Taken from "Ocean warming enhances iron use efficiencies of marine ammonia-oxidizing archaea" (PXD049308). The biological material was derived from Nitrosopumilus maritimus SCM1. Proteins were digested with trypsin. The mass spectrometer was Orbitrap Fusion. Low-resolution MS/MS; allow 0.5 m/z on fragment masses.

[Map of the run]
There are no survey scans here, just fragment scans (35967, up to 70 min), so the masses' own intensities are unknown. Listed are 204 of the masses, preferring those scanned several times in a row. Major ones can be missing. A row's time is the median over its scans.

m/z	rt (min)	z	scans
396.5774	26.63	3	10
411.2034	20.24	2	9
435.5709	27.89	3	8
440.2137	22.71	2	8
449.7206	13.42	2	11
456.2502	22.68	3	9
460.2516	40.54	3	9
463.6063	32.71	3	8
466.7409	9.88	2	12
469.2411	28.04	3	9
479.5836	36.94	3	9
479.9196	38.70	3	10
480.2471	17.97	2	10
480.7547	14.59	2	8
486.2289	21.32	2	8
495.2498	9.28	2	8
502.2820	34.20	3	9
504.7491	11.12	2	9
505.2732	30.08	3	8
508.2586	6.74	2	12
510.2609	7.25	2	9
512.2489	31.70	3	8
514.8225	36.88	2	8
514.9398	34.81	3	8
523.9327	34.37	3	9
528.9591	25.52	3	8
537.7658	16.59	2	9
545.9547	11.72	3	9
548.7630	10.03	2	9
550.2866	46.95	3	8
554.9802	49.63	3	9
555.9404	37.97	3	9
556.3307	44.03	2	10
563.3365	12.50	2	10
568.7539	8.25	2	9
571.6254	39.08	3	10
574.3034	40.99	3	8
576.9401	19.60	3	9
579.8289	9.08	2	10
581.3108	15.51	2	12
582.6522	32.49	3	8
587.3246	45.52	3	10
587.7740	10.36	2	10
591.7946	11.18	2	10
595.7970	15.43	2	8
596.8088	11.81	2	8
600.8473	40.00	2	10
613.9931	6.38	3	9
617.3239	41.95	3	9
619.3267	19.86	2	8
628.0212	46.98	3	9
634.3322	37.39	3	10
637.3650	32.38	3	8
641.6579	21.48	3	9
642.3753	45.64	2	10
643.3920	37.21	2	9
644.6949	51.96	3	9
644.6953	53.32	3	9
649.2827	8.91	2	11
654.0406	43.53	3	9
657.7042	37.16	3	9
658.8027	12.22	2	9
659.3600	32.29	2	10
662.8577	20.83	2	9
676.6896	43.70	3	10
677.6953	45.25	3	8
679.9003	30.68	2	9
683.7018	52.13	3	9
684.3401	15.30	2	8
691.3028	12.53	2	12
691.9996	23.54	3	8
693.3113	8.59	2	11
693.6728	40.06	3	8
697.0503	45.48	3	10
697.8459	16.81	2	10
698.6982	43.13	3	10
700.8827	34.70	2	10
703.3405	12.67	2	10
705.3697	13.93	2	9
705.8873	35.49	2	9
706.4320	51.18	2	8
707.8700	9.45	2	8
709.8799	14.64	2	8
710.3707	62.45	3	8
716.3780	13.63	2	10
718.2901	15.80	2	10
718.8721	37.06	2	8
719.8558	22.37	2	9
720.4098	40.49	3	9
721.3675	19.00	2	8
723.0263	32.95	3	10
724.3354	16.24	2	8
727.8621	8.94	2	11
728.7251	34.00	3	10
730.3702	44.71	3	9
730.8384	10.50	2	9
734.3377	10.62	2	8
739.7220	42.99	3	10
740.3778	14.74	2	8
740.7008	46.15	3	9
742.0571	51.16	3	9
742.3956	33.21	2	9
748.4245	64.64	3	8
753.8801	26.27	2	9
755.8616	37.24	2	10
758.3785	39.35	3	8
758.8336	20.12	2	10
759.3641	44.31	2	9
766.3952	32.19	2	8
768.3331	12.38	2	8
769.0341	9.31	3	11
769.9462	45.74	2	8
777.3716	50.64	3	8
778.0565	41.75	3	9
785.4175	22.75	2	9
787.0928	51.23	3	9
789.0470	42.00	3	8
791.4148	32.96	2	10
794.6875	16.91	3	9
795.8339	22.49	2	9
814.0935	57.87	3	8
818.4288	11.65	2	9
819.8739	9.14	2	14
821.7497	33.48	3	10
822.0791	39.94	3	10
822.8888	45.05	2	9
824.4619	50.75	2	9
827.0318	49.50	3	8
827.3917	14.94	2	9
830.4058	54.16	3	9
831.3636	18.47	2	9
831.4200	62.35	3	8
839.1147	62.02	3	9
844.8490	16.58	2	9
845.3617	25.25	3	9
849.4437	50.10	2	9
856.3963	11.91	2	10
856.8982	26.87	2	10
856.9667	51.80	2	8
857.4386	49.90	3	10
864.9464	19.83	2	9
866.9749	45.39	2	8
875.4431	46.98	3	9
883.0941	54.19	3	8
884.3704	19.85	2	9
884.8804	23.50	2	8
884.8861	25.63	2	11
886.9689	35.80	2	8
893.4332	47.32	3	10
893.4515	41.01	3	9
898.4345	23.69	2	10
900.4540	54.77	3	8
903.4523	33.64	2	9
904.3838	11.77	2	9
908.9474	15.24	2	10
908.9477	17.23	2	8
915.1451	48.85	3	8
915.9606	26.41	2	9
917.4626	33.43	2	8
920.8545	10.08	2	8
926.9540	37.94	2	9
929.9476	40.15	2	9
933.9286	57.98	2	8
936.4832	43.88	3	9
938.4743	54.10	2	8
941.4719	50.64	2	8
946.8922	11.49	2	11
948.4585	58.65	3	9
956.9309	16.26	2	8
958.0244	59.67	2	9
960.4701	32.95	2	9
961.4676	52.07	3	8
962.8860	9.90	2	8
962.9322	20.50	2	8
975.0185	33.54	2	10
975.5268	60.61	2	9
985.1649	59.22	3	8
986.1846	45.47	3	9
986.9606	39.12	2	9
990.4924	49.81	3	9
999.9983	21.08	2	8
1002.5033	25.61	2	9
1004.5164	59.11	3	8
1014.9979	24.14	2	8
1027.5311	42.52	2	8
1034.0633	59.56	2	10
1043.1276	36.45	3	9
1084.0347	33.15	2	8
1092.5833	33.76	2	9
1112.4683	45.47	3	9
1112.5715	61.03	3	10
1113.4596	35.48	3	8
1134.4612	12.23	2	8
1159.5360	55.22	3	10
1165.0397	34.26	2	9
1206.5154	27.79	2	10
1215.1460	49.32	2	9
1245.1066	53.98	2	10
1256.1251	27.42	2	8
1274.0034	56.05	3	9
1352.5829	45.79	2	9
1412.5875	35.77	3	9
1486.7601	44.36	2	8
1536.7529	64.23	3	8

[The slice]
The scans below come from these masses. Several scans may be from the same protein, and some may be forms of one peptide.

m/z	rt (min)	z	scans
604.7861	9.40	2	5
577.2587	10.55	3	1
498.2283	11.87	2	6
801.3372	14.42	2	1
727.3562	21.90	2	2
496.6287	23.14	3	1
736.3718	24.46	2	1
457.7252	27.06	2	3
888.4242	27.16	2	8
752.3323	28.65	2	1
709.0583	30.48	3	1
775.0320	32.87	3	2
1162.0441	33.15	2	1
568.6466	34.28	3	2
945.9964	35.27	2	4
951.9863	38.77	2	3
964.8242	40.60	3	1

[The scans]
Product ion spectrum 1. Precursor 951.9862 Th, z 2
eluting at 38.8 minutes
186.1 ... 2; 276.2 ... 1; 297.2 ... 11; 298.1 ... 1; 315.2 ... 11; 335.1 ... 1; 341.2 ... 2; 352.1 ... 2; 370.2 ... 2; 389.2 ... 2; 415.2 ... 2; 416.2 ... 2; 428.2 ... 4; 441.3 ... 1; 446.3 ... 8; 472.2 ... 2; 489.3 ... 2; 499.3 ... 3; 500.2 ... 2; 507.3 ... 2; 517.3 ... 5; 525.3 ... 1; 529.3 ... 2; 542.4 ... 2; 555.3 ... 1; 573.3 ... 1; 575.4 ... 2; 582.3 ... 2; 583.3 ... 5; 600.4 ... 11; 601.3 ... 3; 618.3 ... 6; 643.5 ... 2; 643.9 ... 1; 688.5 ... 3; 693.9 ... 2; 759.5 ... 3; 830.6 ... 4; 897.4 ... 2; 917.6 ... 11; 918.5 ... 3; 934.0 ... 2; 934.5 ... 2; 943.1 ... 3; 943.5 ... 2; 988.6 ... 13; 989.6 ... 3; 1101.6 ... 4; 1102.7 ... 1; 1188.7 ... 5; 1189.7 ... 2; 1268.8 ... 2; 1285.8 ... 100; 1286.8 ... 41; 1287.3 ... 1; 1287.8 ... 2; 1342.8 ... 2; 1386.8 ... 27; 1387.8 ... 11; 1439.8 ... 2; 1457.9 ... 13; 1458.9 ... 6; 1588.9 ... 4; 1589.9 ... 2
Shortlist:
#1 EGQMATPSLASAALEGITR [0.99]
Source protein: Branched-chain-amino-acid aminotransferase (ilvE, A9A316)
Assignments:
  1285.8 y13
  1286.8 y13 isotope
  1386.8 y14
  1457.9 y15
  988.6 y10
  600.4 b6-H2O
  1387.8 y14 isotope
  917.6 y9
  315.2 b3
  297.2 b3-H2O
  618.3 b6
  1458.9 y15 isotope
  1188.7 y12
  517.3 b5
  1588.9 y16
  428.2 b4-H2O
  830.6 y8
  1101.6 y11
  759.5 y7
  989.6 y10 isotope
  499.3 b5-H2O
  943.1 prec-H2O^2
  918.5 y9 isotope
  688.5 y6
  575.4 y5
  643.5 y13^2
  1589.9 y16 isotope
  542.4 y11-H2O^2
  897.4 b9-H2O
  1189.7 y12 isotope
  1102.7 y11 isotope
  276.2 y2

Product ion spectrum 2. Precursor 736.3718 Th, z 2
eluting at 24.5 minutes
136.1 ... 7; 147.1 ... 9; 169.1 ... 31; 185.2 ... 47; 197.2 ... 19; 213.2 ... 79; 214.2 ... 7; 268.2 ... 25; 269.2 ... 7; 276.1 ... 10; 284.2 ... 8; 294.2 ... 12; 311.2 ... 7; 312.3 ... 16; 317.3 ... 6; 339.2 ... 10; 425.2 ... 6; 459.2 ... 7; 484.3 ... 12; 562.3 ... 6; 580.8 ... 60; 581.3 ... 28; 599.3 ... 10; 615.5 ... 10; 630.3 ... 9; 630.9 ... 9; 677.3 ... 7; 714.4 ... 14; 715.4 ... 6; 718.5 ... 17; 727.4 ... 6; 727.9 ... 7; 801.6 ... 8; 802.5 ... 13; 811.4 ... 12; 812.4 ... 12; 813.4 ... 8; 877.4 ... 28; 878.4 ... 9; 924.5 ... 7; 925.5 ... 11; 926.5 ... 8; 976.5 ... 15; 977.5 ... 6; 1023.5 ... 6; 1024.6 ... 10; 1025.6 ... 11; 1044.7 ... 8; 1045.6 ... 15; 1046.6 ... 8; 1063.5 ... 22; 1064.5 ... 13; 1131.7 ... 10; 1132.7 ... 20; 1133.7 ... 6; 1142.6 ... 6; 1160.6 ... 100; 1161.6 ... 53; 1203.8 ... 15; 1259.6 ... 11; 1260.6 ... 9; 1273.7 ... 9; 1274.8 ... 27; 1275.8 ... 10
Shortlist:
#1 VIVPSVYDDYSSK [0.99]
Source protein: ABC-1 domain protein (Nmar_1709, A9A2S8)
Assignments:
  1160.6 y10
  213.2 b2
  580.8 y10^2
  1161.6 y10 isotope
  185.2 a2
  877.4 y7
  1063.5 y9
  312.3 b3
  976.5 y8
  714.4 y6
  1064.5 y9 isotope
  294.2 b3-H2O
  484.3 y4
  1259.6 y11
  599.3 y5
  878.4 y7 isotope
  630.3 y11^2
  147.1 y1
  1260.6 y11 isotope
  284.2 a3
  136.1 imm. Y
  1142.6 y10-H2O
  727.4 prec-H2O^2
  715.4 y6 isotope
  977.5 y8 isotope

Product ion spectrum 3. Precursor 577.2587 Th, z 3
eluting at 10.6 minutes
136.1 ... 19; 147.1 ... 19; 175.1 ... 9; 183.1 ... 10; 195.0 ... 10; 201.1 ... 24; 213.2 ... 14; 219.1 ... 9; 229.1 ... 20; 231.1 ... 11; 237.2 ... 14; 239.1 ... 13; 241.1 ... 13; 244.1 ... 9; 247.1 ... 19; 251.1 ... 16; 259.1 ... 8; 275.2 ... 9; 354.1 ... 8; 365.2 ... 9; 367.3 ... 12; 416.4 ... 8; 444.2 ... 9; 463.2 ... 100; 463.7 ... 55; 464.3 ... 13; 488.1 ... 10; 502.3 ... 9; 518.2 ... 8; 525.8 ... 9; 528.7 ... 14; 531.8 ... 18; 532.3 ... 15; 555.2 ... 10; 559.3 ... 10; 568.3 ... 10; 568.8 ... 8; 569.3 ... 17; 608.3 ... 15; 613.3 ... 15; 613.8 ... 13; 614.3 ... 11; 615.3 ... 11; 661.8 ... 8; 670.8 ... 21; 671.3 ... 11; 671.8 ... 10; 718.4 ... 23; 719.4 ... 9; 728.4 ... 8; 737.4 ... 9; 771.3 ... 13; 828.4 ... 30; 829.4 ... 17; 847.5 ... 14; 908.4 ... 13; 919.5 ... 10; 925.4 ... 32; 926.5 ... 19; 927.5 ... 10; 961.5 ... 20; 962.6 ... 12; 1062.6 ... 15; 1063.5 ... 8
Shortlist:
#1 EEMDYTNESENLKK [0.99]
Source protein: ABC-1 domain protein (Nmar_1709, A9A2S8)
Assignments:
  718.4 y6
  670.8 y11^2
  961.5 y8
  147.1 y1
  136.1 imm. Y
  531.8 y9^2
  1062.6 y9
  847.5 y7
  241.1 b2-H2O
  613.8 y10^2
  962.6 y8 isotope
  231.1 a2
  275.2 y2
  502.3 y4
  719.4 y6 isotope
  728.4 b12^2
  1063.5 y9 isotope
  259.1 b2

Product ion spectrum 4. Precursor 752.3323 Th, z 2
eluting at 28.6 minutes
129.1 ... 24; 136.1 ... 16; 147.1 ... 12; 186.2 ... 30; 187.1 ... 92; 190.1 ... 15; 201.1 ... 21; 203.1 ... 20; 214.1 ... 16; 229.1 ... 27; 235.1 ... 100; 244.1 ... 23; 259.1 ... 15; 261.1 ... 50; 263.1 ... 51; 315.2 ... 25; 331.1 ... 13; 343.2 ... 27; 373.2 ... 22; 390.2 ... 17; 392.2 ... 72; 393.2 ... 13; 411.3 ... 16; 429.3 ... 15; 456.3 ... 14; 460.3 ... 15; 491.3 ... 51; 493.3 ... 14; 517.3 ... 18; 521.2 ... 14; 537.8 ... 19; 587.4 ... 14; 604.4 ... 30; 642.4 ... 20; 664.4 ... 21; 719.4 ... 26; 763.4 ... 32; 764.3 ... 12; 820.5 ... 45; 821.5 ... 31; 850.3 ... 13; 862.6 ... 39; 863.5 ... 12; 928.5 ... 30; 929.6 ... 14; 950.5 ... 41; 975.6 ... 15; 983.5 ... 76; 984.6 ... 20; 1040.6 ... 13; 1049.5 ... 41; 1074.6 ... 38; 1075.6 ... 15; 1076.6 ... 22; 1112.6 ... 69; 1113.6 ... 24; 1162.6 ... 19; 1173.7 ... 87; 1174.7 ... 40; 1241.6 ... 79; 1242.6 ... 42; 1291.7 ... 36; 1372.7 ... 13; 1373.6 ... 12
Shortlist:
#1 MMEEYTDIVMNK [0.99]
Source protein: Branched-chain-amino-acid aminotransferase (ilvE, A9A316)
Assignments:
  235.1 a2
  1241.6 y10
  983.5 y8
  392.2 y3 or b3
  1112.6 y9
  263.1 b2
  491.3 y4
  261.1 y2
  820.5 y7
  1242.6 y10 isotope
  604.4 y5
  719.4 y6
  1113.6 y9 isotope
  129.1 y1-H2O
  244.1 y2-NH3
  984.6 y8 isotope
  136.1 imm. Y
  521.2 b4
  493.3 a4
  587.4 y5-NH3
  1372.7 y11
  147.1 y1
  1373.6 y11 isotope

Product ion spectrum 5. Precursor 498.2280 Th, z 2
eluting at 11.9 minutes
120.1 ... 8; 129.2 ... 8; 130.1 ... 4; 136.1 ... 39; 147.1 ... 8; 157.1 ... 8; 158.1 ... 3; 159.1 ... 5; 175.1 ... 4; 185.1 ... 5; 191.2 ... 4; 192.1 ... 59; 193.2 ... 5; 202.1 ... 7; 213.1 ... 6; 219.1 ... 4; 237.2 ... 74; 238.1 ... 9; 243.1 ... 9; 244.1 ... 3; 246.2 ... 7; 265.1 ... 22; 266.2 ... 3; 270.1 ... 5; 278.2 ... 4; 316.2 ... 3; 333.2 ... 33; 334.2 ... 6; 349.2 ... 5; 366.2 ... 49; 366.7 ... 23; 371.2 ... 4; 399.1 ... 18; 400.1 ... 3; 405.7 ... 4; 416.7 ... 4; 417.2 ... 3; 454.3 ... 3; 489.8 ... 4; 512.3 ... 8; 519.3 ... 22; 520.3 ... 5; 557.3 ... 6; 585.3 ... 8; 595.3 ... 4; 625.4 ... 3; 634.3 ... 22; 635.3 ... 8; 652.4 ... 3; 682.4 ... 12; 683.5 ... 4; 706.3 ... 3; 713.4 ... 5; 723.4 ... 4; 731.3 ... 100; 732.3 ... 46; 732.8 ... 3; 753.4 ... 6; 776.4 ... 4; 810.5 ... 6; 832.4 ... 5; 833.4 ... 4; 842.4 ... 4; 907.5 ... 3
Shortlist:
#1 YTPDGEWK [0.99]
Source protein: Secreted periplasmic Zn-dependent protease (Nmar_1638, A9A1L9)
Assignments:
  731.3 y6
  237.2 a2
  366.2 y6^2
  732.3 y6 isotope
  333.2 y2
  265.1 b2
  634.3 y5
  519.3 y4
  147.1 y1
  129.2 y1-H2O
  635.3 y5 isotope
  520.3 y4 isotope
  159.1 imm. W
  832.4 y7
  713.4 y6-H2O
  416.7 y7^2
  316.2 y2-NH3

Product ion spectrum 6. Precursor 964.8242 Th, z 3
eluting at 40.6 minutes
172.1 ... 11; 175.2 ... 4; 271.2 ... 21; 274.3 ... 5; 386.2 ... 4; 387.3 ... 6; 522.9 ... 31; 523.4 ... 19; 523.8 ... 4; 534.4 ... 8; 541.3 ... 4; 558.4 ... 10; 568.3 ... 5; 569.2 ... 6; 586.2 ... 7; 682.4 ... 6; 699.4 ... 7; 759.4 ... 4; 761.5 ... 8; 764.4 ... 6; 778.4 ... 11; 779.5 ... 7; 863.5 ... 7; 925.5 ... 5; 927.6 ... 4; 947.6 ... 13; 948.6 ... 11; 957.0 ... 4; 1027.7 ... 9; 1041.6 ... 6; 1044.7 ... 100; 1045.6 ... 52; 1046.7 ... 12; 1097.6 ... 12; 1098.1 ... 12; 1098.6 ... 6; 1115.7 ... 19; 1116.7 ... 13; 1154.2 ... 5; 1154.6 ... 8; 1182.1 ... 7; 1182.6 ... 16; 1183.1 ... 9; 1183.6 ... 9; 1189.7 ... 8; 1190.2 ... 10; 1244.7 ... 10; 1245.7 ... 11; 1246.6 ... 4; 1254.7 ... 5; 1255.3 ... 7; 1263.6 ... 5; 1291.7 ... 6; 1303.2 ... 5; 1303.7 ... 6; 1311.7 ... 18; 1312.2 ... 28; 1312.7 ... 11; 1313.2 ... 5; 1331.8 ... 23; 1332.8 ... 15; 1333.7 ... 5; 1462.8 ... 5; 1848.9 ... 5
Shortlist:
#1 NGVDEAILLDHNGNVSEAPGENIFIVR [0.99]
Source protein: Branched-chain-amino-acid aminotransferase (ilvE, A9A316)
Assignments:
  1044.7 y9
  1045.6 y9 isotope
  522.9 y9^2
  1331.8 y12
  271.2 b3
  1115.7 y10
  1311.7 y24^2
  1332.8 y12 isotope
  1116.7 y10 isotope
  947.6 y8
  1097.6 y20^2 or y10-H2O
  172.1 b2
  558.4 y10^2 or a6
  1244.7 y11
  1027.7 y9-NH3
  534.4 y4
  761.5 y6
  1189.7 y22^2
  586.2 b6
  699.4 b7
  1291.7 b12
  569.2 b6-NH3
  387.3 y3
  682.4 b7-NH3
  1848.9 b18
  1263.6 a12
  568.3 b6-H2O
  274.3 y2
  1462.8 b14
  925.5 b9
  1154.2 y21^2
  386.2 b4
  175.2 y1

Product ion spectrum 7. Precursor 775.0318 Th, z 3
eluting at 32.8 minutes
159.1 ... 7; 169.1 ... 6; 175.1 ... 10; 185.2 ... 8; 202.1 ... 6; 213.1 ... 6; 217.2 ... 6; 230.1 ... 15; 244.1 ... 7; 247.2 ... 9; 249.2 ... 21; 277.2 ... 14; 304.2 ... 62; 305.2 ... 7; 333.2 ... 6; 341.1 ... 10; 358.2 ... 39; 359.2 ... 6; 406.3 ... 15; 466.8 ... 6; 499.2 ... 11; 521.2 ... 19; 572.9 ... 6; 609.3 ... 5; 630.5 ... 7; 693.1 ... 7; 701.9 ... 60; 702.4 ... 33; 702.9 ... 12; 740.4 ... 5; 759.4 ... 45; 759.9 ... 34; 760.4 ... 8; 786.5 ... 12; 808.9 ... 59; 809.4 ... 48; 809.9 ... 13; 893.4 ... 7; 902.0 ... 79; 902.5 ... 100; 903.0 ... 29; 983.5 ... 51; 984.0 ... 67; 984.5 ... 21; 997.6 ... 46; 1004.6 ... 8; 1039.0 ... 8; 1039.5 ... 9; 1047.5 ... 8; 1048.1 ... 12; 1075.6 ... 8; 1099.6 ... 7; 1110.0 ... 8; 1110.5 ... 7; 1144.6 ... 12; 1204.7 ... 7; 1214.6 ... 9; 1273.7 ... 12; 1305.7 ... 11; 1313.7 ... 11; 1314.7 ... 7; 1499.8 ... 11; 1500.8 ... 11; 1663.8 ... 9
Shortlist:
#1 NDQYWVDGQGVEPIRFDER [0.99]
Source protein: Secreted periplasmic Zn-dependent protease (Nmar_1638, A9A1L9)
Assignments:
  902.0 y15^2
  304.2 y2
  701.9 y12^2
  808.9 y14^2
  983.5 y16^2
  759.4 y13^2
  358.2 b3
  521.2 b4
  230.1 b2
  1500.8 y13-NH3
  1499.8 y13-H2O
  175.1 y1
  341.1 b3-NH3
  1047.5 y17^2
  159.1 imm. W
  359.2 b3 isotope
  213.1 b2-NH3
  466.8 y7^2
  202.1 a2
  609.3 y10^2

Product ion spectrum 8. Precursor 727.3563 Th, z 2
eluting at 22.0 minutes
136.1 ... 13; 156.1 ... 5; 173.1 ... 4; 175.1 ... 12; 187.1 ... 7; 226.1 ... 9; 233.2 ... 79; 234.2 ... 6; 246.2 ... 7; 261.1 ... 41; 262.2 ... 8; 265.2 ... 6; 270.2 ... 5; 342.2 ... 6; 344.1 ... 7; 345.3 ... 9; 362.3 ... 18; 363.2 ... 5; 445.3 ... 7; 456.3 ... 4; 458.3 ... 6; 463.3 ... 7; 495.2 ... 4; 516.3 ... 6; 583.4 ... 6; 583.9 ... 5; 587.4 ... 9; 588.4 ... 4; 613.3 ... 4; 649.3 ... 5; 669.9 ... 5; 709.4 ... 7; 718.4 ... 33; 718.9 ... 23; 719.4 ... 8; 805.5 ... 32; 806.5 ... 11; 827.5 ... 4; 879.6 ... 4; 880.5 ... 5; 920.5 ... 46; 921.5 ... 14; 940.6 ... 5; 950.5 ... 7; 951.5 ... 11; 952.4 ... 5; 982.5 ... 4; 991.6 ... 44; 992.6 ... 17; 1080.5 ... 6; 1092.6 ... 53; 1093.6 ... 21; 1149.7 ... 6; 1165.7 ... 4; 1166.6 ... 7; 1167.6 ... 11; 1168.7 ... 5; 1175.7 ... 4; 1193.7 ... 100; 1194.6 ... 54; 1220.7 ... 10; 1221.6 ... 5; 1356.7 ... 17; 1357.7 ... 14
Shortlist:
#1 PYTTADSMEIVAR [0.99]
Source protein: Secreted periplasmic Zn-dependent protease (Nmar_1638, A9A1L9)
Assignments:
  1193.7 y11
  233.2 a2
  1194.6 y11 isotope
  1092.6 y10
  920.5 y8
  991.6 y9
  261.1 b2
  805.5 y7
  1093.6 y10 isotope
  362.3 b3
  992.6 y9 isotope
  1356.7 y12
  921.5 y8 isotope
  1357.7 y12 isotope
  136.1 imm. Y
  175.1 y1
  806.5 y7 isotope
  345.3 y3
  587.4 y5
  463.3 b4
  445.3 b4-H2O
  344.1 b3-H2O
  246.2 y2
  458.3 y4
  516.3 b5-H2O
  649.3 b6
  363.2 b3 isotope
  669.9 y12-H2O^2
  1175.7 y11-H2O
  588.4 y5 isotope

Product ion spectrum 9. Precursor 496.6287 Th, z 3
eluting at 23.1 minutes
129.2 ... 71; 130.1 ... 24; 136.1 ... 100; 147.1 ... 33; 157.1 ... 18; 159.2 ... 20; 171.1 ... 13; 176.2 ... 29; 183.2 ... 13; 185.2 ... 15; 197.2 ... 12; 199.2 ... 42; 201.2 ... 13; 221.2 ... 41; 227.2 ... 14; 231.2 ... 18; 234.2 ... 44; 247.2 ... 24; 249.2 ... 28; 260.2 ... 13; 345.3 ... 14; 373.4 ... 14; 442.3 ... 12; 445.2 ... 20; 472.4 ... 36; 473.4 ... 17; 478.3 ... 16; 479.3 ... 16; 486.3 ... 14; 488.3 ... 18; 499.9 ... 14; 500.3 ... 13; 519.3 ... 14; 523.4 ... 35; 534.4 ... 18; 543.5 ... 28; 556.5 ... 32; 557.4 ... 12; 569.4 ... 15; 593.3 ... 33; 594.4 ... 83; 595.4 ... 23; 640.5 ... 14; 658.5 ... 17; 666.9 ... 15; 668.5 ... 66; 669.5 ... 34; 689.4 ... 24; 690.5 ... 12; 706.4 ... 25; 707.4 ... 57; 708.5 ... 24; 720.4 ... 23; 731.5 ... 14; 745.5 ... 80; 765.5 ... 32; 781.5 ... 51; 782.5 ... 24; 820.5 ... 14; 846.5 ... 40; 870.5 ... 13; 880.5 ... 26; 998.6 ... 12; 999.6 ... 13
Shortlist:
#1 KTELPVIIATSTSK [0.99]
Source protein: Acylneuraminate cytidylyltransferase (Nmar_0149, A9A1S8)
Assignments:
  594.4 y6
  129.2 y1-H2O
  668.5 b6
  707.4 y7
  781.5 b7
  234.2 y2
  472.4 b4
  523.4 y5
  669.5 b6 isotope
  147.1 y1
  782.5 b7 isotope
  708.5 y7 isotope
  595.4 y6 isotope
  569.4 b5
  820.5 y8
  640.5 a6

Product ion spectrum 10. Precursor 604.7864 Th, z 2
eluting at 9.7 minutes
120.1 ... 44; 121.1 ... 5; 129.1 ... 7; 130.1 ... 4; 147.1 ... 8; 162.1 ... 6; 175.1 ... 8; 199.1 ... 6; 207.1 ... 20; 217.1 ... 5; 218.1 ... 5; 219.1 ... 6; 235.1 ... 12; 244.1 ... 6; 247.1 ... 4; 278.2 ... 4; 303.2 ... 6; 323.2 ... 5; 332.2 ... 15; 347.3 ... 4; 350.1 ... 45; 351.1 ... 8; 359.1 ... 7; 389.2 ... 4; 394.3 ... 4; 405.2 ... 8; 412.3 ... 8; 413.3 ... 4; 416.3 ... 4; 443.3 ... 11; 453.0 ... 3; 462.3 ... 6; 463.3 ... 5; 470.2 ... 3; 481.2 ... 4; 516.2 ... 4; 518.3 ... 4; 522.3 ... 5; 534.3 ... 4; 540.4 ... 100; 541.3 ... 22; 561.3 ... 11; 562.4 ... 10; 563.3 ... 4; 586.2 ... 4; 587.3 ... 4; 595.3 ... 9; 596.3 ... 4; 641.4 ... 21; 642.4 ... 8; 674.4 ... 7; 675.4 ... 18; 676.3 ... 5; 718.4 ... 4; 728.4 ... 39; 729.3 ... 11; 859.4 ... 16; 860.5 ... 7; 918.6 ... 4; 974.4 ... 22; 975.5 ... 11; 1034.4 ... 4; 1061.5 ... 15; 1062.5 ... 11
Shortlist:
#1 FSDMSTPPQAK [0.99]
Source protein: Branched-chain-amino-acid aminotransferase (ilvE, A9A316)
Assignments:
  540.4 y5
  350.1 b3
  728.4 y7
  974.4 y9
  541.3 y5 isotope
  641.4 y6
  207.1 a2
  859.4 y8
  1061.5 y10
  332.2 b3-H2O
  235.1 b2
  443.3 y4
  975.5 y9 isotope
  729.3 y7 isotope
  147.1 y1
  351.1 b3 isotope
  642.4 y6 isotope
  860.5 y8 isotope
  129.1 y1-H2O
  218.1 y2
  217.1 b2-H2O
  481.2 b4
  1034.4 a10

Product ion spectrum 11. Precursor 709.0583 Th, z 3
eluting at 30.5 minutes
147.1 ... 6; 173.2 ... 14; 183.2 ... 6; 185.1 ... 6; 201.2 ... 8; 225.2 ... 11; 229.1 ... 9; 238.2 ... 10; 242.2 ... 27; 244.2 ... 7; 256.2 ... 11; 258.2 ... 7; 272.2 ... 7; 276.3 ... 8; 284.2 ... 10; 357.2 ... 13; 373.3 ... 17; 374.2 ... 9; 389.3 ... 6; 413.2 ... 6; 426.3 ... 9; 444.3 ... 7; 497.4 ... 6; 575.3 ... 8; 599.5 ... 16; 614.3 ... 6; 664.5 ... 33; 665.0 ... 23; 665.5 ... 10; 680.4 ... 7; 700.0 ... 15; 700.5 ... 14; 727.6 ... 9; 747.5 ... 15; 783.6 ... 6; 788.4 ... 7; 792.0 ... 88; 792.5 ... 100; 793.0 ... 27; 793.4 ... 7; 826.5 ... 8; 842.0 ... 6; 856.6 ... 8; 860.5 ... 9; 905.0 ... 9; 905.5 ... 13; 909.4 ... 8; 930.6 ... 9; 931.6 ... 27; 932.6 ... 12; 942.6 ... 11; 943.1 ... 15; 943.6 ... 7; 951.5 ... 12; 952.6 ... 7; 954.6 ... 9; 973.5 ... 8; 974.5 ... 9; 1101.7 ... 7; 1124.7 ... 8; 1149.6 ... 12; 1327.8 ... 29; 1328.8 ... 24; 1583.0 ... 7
Shortlist:
#1 LQDSVPSAPFEQVKPIIEK [0.99]
Source protein: ABC-1 domain protein (Nmar_1709, A9A2S8)
Assignments:
  792.0 y14^2
  664.5 y11^2
  1327.8 y11
  242.2 b2
  1328.8 y11 isotope
  599.5 y5
  700.0 y12^2 or b13^2
  357.2 b3
  225.2 b2-NH3
  942.6 y17^2
  727.6 y6
  426.3 b4-H2O
  954.6 y8
  276.3 y2
  826.5 y7
  272.2 b5^2
  1583.0 y14
  444.3 b4
  258.2 y2-H2O
  147.1 y1
  389.3 y3

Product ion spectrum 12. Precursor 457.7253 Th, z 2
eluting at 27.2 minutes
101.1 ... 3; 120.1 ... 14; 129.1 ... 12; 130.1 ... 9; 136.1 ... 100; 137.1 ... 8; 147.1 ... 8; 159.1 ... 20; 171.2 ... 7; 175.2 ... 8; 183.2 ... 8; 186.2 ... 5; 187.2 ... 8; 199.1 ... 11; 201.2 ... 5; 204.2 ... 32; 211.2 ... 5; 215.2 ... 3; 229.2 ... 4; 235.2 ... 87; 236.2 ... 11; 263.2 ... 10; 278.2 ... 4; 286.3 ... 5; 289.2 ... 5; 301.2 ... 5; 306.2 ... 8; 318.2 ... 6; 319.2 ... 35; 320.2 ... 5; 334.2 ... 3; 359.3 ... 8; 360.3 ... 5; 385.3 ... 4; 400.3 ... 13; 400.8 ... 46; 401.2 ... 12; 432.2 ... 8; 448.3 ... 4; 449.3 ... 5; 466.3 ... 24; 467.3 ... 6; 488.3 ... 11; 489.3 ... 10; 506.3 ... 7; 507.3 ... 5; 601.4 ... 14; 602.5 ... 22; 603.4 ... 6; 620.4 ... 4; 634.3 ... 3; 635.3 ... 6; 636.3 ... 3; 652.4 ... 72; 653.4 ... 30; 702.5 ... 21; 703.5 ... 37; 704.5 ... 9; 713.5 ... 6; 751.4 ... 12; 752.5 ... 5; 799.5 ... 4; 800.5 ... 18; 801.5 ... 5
Shortlist:
#1 YVWFDGK [0.99]
Source protein: Branched-chain-amino-acid aminotransferase (ilvE, A9A316)
Assignments:
  235.2 a2
  652.4 y5
  319.2 y3
  204.2 y2
  653.4 y5 isotope
  466.3 y4
  159.1 imm. W
  120.1 imm. F
  129.1 y1-H2O
  751.4 y6
  263.2 b2
  147.1 y1
  187.2 y2-NH3
  635.3 y5-NH3
  467.3 y4 isotope
  186.2 y2-H2O
  752.5 y6 isotope
  301.2 y3-H2O
  448.3 y4-H2O
  634.3 y5-H2O

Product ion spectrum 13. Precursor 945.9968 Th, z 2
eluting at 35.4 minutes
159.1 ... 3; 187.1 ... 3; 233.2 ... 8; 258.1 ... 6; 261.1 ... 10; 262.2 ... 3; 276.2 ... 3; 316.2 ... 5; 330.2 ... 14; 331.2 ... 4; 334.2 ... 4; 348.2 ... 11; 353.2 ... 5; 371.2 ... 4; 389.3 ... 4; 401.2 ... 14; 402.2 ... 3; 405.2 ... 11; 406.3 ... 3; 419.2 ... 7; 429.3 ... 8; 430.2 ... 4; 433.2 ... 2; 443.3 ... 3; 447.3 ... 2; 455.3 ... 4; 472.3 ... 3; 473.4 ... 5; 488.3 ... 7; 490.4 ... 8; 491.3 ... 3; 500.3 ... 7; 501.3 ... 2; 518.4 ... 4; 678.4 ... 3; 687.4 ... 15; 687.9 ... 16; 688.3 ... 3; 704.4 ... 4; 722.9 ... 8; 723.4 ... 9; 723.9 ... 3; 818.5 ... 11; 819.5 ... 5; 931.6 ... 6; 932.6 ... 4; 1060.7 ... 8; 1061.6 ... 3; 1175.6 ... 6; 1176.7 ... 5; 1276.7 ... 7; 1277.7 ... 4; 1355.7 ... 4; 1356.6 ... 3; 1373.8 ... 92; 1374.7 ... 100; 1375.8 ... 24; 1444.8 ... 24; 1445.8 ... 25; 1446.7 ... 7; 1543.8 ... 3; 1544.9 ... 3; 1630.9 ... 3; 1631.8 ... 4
Shortlist:
#1 LFSVAPTDEINTDVITR [0.99]
Source protein: Acylneuraminate cytidylyltransferase (Nmar_0149, A9A1S8)
Assignments:
  1373.8 y12
  1445.8 y13 isotope
  1444.8 y13
  687.4 y6-NH3 or y12^2
  330.2 b3-H2O
  818.5 y7
  348.2 b3
  261.1 b2
  233.2 a2
  722.9 y13^2
  429.3 b4-H2O
  490.4 a5
  1060.7 y9
  419.2 a4
  1276.7 y11
  488.3 y4
  500.3 b5-H2O
  931.6 y8
  1175.6 y10
  258.1 y2-H2O
  819.5 y7 isotope
  1176.7 y10 isotope
  389.3 y3
  704.4 y6
  518.4 b5
  371.2 y3-H2O
  1277.7 y11 isotope
  1631.8 y15 isotope
  1355.7 y12-H2O
  1061.6 y9 isotope
  1356.6 y12-H2O isotope
  276.2 y2
  1543.8 y14
  1630.9 y15
  1544.9 y14 isotope
  447.3 b4

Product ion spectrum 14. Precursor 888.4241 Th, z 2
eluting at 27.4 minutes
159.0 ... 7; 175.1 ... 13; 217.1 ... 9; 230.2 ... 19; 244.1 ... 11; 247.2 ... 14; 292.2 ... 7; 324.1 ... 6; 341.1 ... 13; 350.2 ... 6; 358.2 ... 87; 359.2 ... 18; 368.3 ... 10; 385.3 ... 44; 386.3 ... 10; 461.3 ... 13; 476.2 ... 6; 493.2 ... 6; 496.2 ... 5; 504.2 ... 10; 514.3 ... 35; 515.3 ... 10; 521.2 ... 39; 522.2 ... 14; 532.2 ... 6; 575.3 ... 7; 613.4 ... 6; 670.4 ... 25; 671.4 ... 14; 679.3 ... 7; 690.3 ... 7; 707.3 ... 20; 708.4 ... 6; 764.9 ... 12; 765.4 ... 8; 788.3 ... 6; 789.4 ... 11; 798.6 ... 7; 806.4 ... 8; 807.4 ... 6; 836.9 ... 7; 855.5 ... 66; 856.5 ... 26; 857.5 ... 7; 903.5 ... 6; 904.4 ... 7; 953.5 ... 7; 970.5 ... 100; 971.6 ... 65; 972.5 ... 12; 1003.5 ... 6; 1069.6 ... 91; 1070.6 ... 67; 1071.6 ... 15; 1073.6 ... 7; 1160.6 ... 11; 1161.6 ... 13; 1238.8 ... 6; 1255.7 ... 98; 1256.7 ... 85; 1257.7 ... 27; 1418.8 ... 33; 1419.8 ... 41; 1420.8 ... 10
Compared with scan 7, the neutral mass is about 547.24 Da lighter. Shared peaks include that scan's b2, b3, b4 and y1.
Shortlist:
#1 NDQYWVDGQGVEPIR [0.99]
Source protein: Secreted periplasmic Zn-dependent protease (Nmar_1638, A9A1L9)
Assignments:
  970.5 y9
  1255.7 y11
  1069.6 y10
  358.2 b3
  1256.7 y11 isotope
  1070.6 y10 isotope
  855.5 y8
  971.6 y9 isotope
  385.3 y3
  521.2 b4
  514.3 y4
  1418.8 y12
  856.5 y8 isotope
  670.4 y6
  707.3 b5
  230.2 b2
  359.2 b3 isotope
  522.2 b4 isotope
  671.4 y6 isotope
  341.1 b3-NH3
  175.1 y1
  764.9 y13-H2O^2
  789.4 b6-NH3
  504.2 b4-NH3
  368.3 y3-NH3
  386.3 y3 isotope
  515.3 y4 isotope
  806.4 b6
  953.5 y9-NH3
  159.0 imm. W
  690.3 b5-NH3
  798.6 y7
  679.3 a5
  904.4 b7-NH3
  1238.8 y11-NH3
  903.5 b7-H2O
  708.4 b5 isotope
  493.2 a4
  613.4 y5
  788.3 b6-H2O

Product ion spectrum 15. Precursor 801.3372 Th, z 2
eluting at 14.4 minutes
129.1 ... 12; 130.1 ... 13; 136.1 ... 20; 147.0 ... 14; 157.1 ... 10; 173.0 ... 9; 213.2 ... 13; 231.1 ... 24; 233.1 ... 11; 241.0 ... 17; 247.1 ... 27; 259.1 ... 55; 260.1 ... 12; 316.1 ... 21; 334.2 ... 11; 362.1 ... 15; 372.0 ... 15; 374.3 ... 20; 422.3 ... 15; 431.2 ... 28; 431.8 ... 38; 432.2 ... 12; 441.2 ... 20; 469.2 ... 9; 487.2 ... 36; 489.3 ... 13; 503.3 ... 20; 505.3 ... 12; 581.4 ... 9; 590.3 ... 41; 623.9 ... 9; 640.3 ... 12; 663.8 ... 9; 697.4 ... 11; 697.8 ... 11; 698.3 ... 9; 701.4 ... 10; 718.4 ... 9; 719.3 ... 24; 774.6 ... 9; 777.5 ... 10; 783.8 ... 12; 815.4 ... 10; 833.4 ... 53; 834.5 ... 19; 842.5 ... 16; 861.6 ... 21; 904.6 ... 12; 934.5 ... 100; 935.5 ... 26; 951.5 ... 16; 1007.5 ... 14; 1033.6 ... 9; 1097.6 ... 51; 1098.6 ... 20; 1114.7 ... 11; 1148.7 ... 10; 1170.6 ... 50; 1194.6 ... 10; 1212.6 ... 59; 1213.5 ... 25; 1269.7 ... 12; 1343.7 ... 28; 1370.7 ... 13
Against scan 3, the neutral mass is about 128.09 Da lighter. Recurring here: scan 3's b2 and y1. Shifted by that mass: scan 3's y4 to 374.3 (y3 here), y6 to 590.3 (y5 here), y7 to 719.3 (y6 here), y8 to 833.4 (y7 here), y9 to 934.5 (y8 here).
Shortlist:
#1 EEMDYTNESENLK [0.99]
Source protein: ABC-1 domain protein (Nmar_1709, A9A2S8)
Assignments:
  934.5 y8
  1212.6 y10
  259.1 b2
  833.4 y7
  1097.6 y9
  590.3 y5
  487.2 b4-H2O
  1343.7 y11
  935.5 y8 isotope
  1213.5 y10 isotope
  231.1 a2
  719.3 y6
  503.3 y4
  136.1 imm. Y
  1098.6 y9 isotope
  374.3 y3
  834.5 y7 isotope
  241.0 b2-H2O
  372.0 b3-H2O
  362.1 a3
  147.0 y1
  130.1 y1-NH3
  505.3 b4
  640.3 a5
  129.1 y1-H2O
  1194.6 y10-H2O
  815.4 y7-H2O

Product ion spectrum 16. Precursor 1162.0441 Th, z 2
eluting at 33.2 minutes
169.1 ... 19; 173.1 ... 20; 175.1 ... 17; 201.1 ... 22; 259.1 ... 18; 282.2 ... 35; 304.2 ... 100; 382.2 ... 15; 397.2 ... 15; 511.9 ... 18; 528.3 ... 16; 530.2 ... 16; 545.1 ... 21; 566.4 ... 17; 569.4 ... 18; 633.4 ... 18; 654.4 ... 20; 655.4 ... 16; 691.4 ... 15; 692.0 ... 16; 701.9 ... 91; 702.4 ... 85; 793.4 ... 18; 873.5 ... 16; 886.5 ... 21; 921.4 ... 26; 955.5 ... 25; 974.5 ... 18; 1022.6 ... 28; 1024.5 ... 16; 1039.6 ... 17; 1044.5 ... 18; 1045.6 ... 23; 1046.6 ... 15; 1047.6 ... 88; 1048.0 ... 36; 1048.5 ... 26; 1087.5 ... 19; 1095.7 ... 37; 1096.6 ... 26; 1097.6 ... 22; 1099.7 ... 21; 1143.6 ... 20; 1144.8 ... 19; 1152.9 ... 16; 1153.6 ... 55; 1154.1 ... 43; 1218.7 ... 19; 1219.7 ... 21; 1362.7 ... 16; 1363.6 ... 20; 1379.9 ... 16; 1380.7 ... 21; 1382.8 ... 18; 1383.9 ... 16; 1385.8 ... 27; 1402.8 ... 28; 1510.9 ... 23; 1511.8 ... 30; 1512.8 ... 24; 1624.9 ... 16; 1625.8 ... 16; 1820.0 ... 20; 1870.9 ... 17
Same neutral mass as scan 7, in a different charge state and at about the same time. The peaks in common include that scan's y1, y2, y12^2 and y17^2.
Shortlist:
#1 NDQYWVDGQGVEPIRFDER [0.90]
Source protein: Secreted periplasmic Zn-dependent protease (Nmar_1638, A9A1L9)
Assignments:
  304.2 y2
  701.9 y12^2
  1047.6 y17^2
  1402.8 y12
  1385.8 y12-NH3
  921.4 b7
  1143.6 y9-NH3
  1363.6 a12
  1044.5 y8-NH3
  566.4 y4
  175.1 y1
  1152.9 prec-H2O^2

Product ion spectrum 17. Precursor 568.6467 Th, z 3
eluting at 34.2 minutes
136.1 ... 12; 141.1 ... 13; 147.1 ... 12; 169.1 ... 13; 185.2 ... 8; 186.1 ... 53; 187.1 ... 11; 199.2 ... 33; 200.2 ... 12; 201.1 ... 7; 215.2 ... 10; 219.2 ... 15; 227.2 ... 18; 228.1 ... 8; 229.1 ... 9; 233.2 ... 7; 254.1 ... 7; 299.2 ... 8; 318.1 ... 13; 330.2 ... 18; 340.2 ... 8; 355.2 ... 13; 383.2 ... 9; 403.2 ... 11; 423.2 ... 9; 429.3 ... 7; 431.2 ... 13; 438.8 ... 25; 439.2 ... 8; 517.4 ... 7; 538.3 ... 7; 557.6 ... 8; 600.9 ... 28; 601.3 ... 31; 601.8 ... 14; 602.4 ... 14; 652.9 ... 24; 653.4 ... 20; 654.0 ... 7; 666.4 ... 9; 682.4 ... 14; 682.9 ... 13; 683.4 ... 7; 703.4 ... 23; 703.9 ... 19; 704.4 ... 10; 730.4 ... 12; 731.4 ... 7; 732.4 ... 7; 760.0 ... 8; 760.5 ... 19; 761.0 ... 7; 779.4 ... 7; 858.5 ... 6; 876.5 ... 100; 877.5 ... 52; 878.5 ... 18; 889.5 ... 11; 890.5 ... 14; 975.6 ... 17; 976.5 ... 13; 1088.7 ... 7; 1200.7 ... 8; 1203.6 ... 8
Shortlist:
#1 ANLTTDIVPLKDFEK [0.99]
Source protein: Acylneuraminate cytidylyltransferase (Nmar_0149, A9A1S8)
Assignments:
  876.5 y7
  186.1 b2
  877.5 y7 isotope
  438.8 y7^2
  652.9 y11^2
  703.4 y12^2
  975.6 y8
  976.5 y8 isotope
  169.1 b2-NH3
  147.1 y1
  423.2 y3
  383.2 b4-NH3
  666.4 y5
  760.0 y13^2
  1203.6 y10
  299.2 b3
  538.3 y4
  1088.7 y9
  858.5 y7-H2O

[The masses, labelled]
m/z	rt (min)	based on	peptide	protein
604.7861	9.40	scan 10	FSDMSTPPQAK	ilvE
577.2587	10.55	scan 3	EEMDYTNESENLKK	ABC-1 domain protein (A9A2S8)
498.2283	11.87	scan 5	YTPDGEWK	Secreted periplasmic Zn-dependent protease (A9A1L9)
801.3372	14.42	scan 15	EEMDYTNESENLK	ABC-1 domain protein (A9A2S8)
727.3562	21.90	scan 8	PYTTADSMEIVAR	Secreted periplasmic Zn-dependent protease (A9A1L9)
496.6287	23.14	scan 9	KTELPVIIATSTSK	Acylneuraminate cytidylyltransferase (A9A1S8)
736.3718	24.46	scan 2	VIVPSVYDDYSSK	ABC-1 domain protein (A9A2S8)
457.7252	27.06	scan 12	YVWFDGK	ilvE
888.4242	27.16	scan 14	NDQYWVDGQGVEPIR	Secreted periplasmic Zn-dependent protease (A9A1L9)
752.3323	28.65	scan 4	MMEEYTDIVMNK	ilvE
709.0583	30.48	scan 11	LQDSVPSAPFEQVKPIIEK	ABC-1 domain protein (A9A2S8)
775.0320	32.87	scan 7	NDQYWVDGQGVEPIRFDER	Secreted periplasmic Zn-dependent protease (A9A1L9)
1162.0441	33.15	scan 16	NDQYWVDGQGVEPIRFDER	Secreted periplasmic Zn-dependent protease (A9A1L9)
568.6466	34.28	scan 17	ANLTTDIVPLKDFEK	Acylneuraminate cytidylyltransferase (A9A1S8)
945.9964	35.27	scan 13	LFSVAPTDEINTDVITR	Acylneuraminate cytidylyltransferase (A9A1S8)
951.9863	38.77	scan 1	EGQMATPSLASAALEGITR	ilvE
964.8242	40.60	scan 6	NGVDEAILLDHNGNVSEAPGENIFIVR	ilvE

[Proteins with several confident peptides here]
- Scans 1, 4, 6, 10 and 12: 5 peptides of Branched-chain-amino-acid aminotransferase (ilvE, A9A316). These scans cover residues 8-14, 147-157, 175-220 and 282-293 of its 305 residues.
- Scans 2, 3, 11 and 15: 4 peptides of ABC-1 domain protein (Nmar_1709, A9A2S8). These scans cover residues 83-101, 188-201 and 212-224 of its 514 residues.
- Scans 5, 7, 8, 14 and 16: 4 peptides of Secreted periplasmic Zn-dependent protease (Nmar_1638, A9A1L9). These scans cover residues 298-305, 357-375 and 474-486 of its 623 residues.
- Scans 9, 13 and 17: 3 peptides of Acylneuraminate cytidylyltransferase (Nmar_0149, A9A1S8). These scans cover residues 40-53, 146-162 and 167-181 of its 247 residues.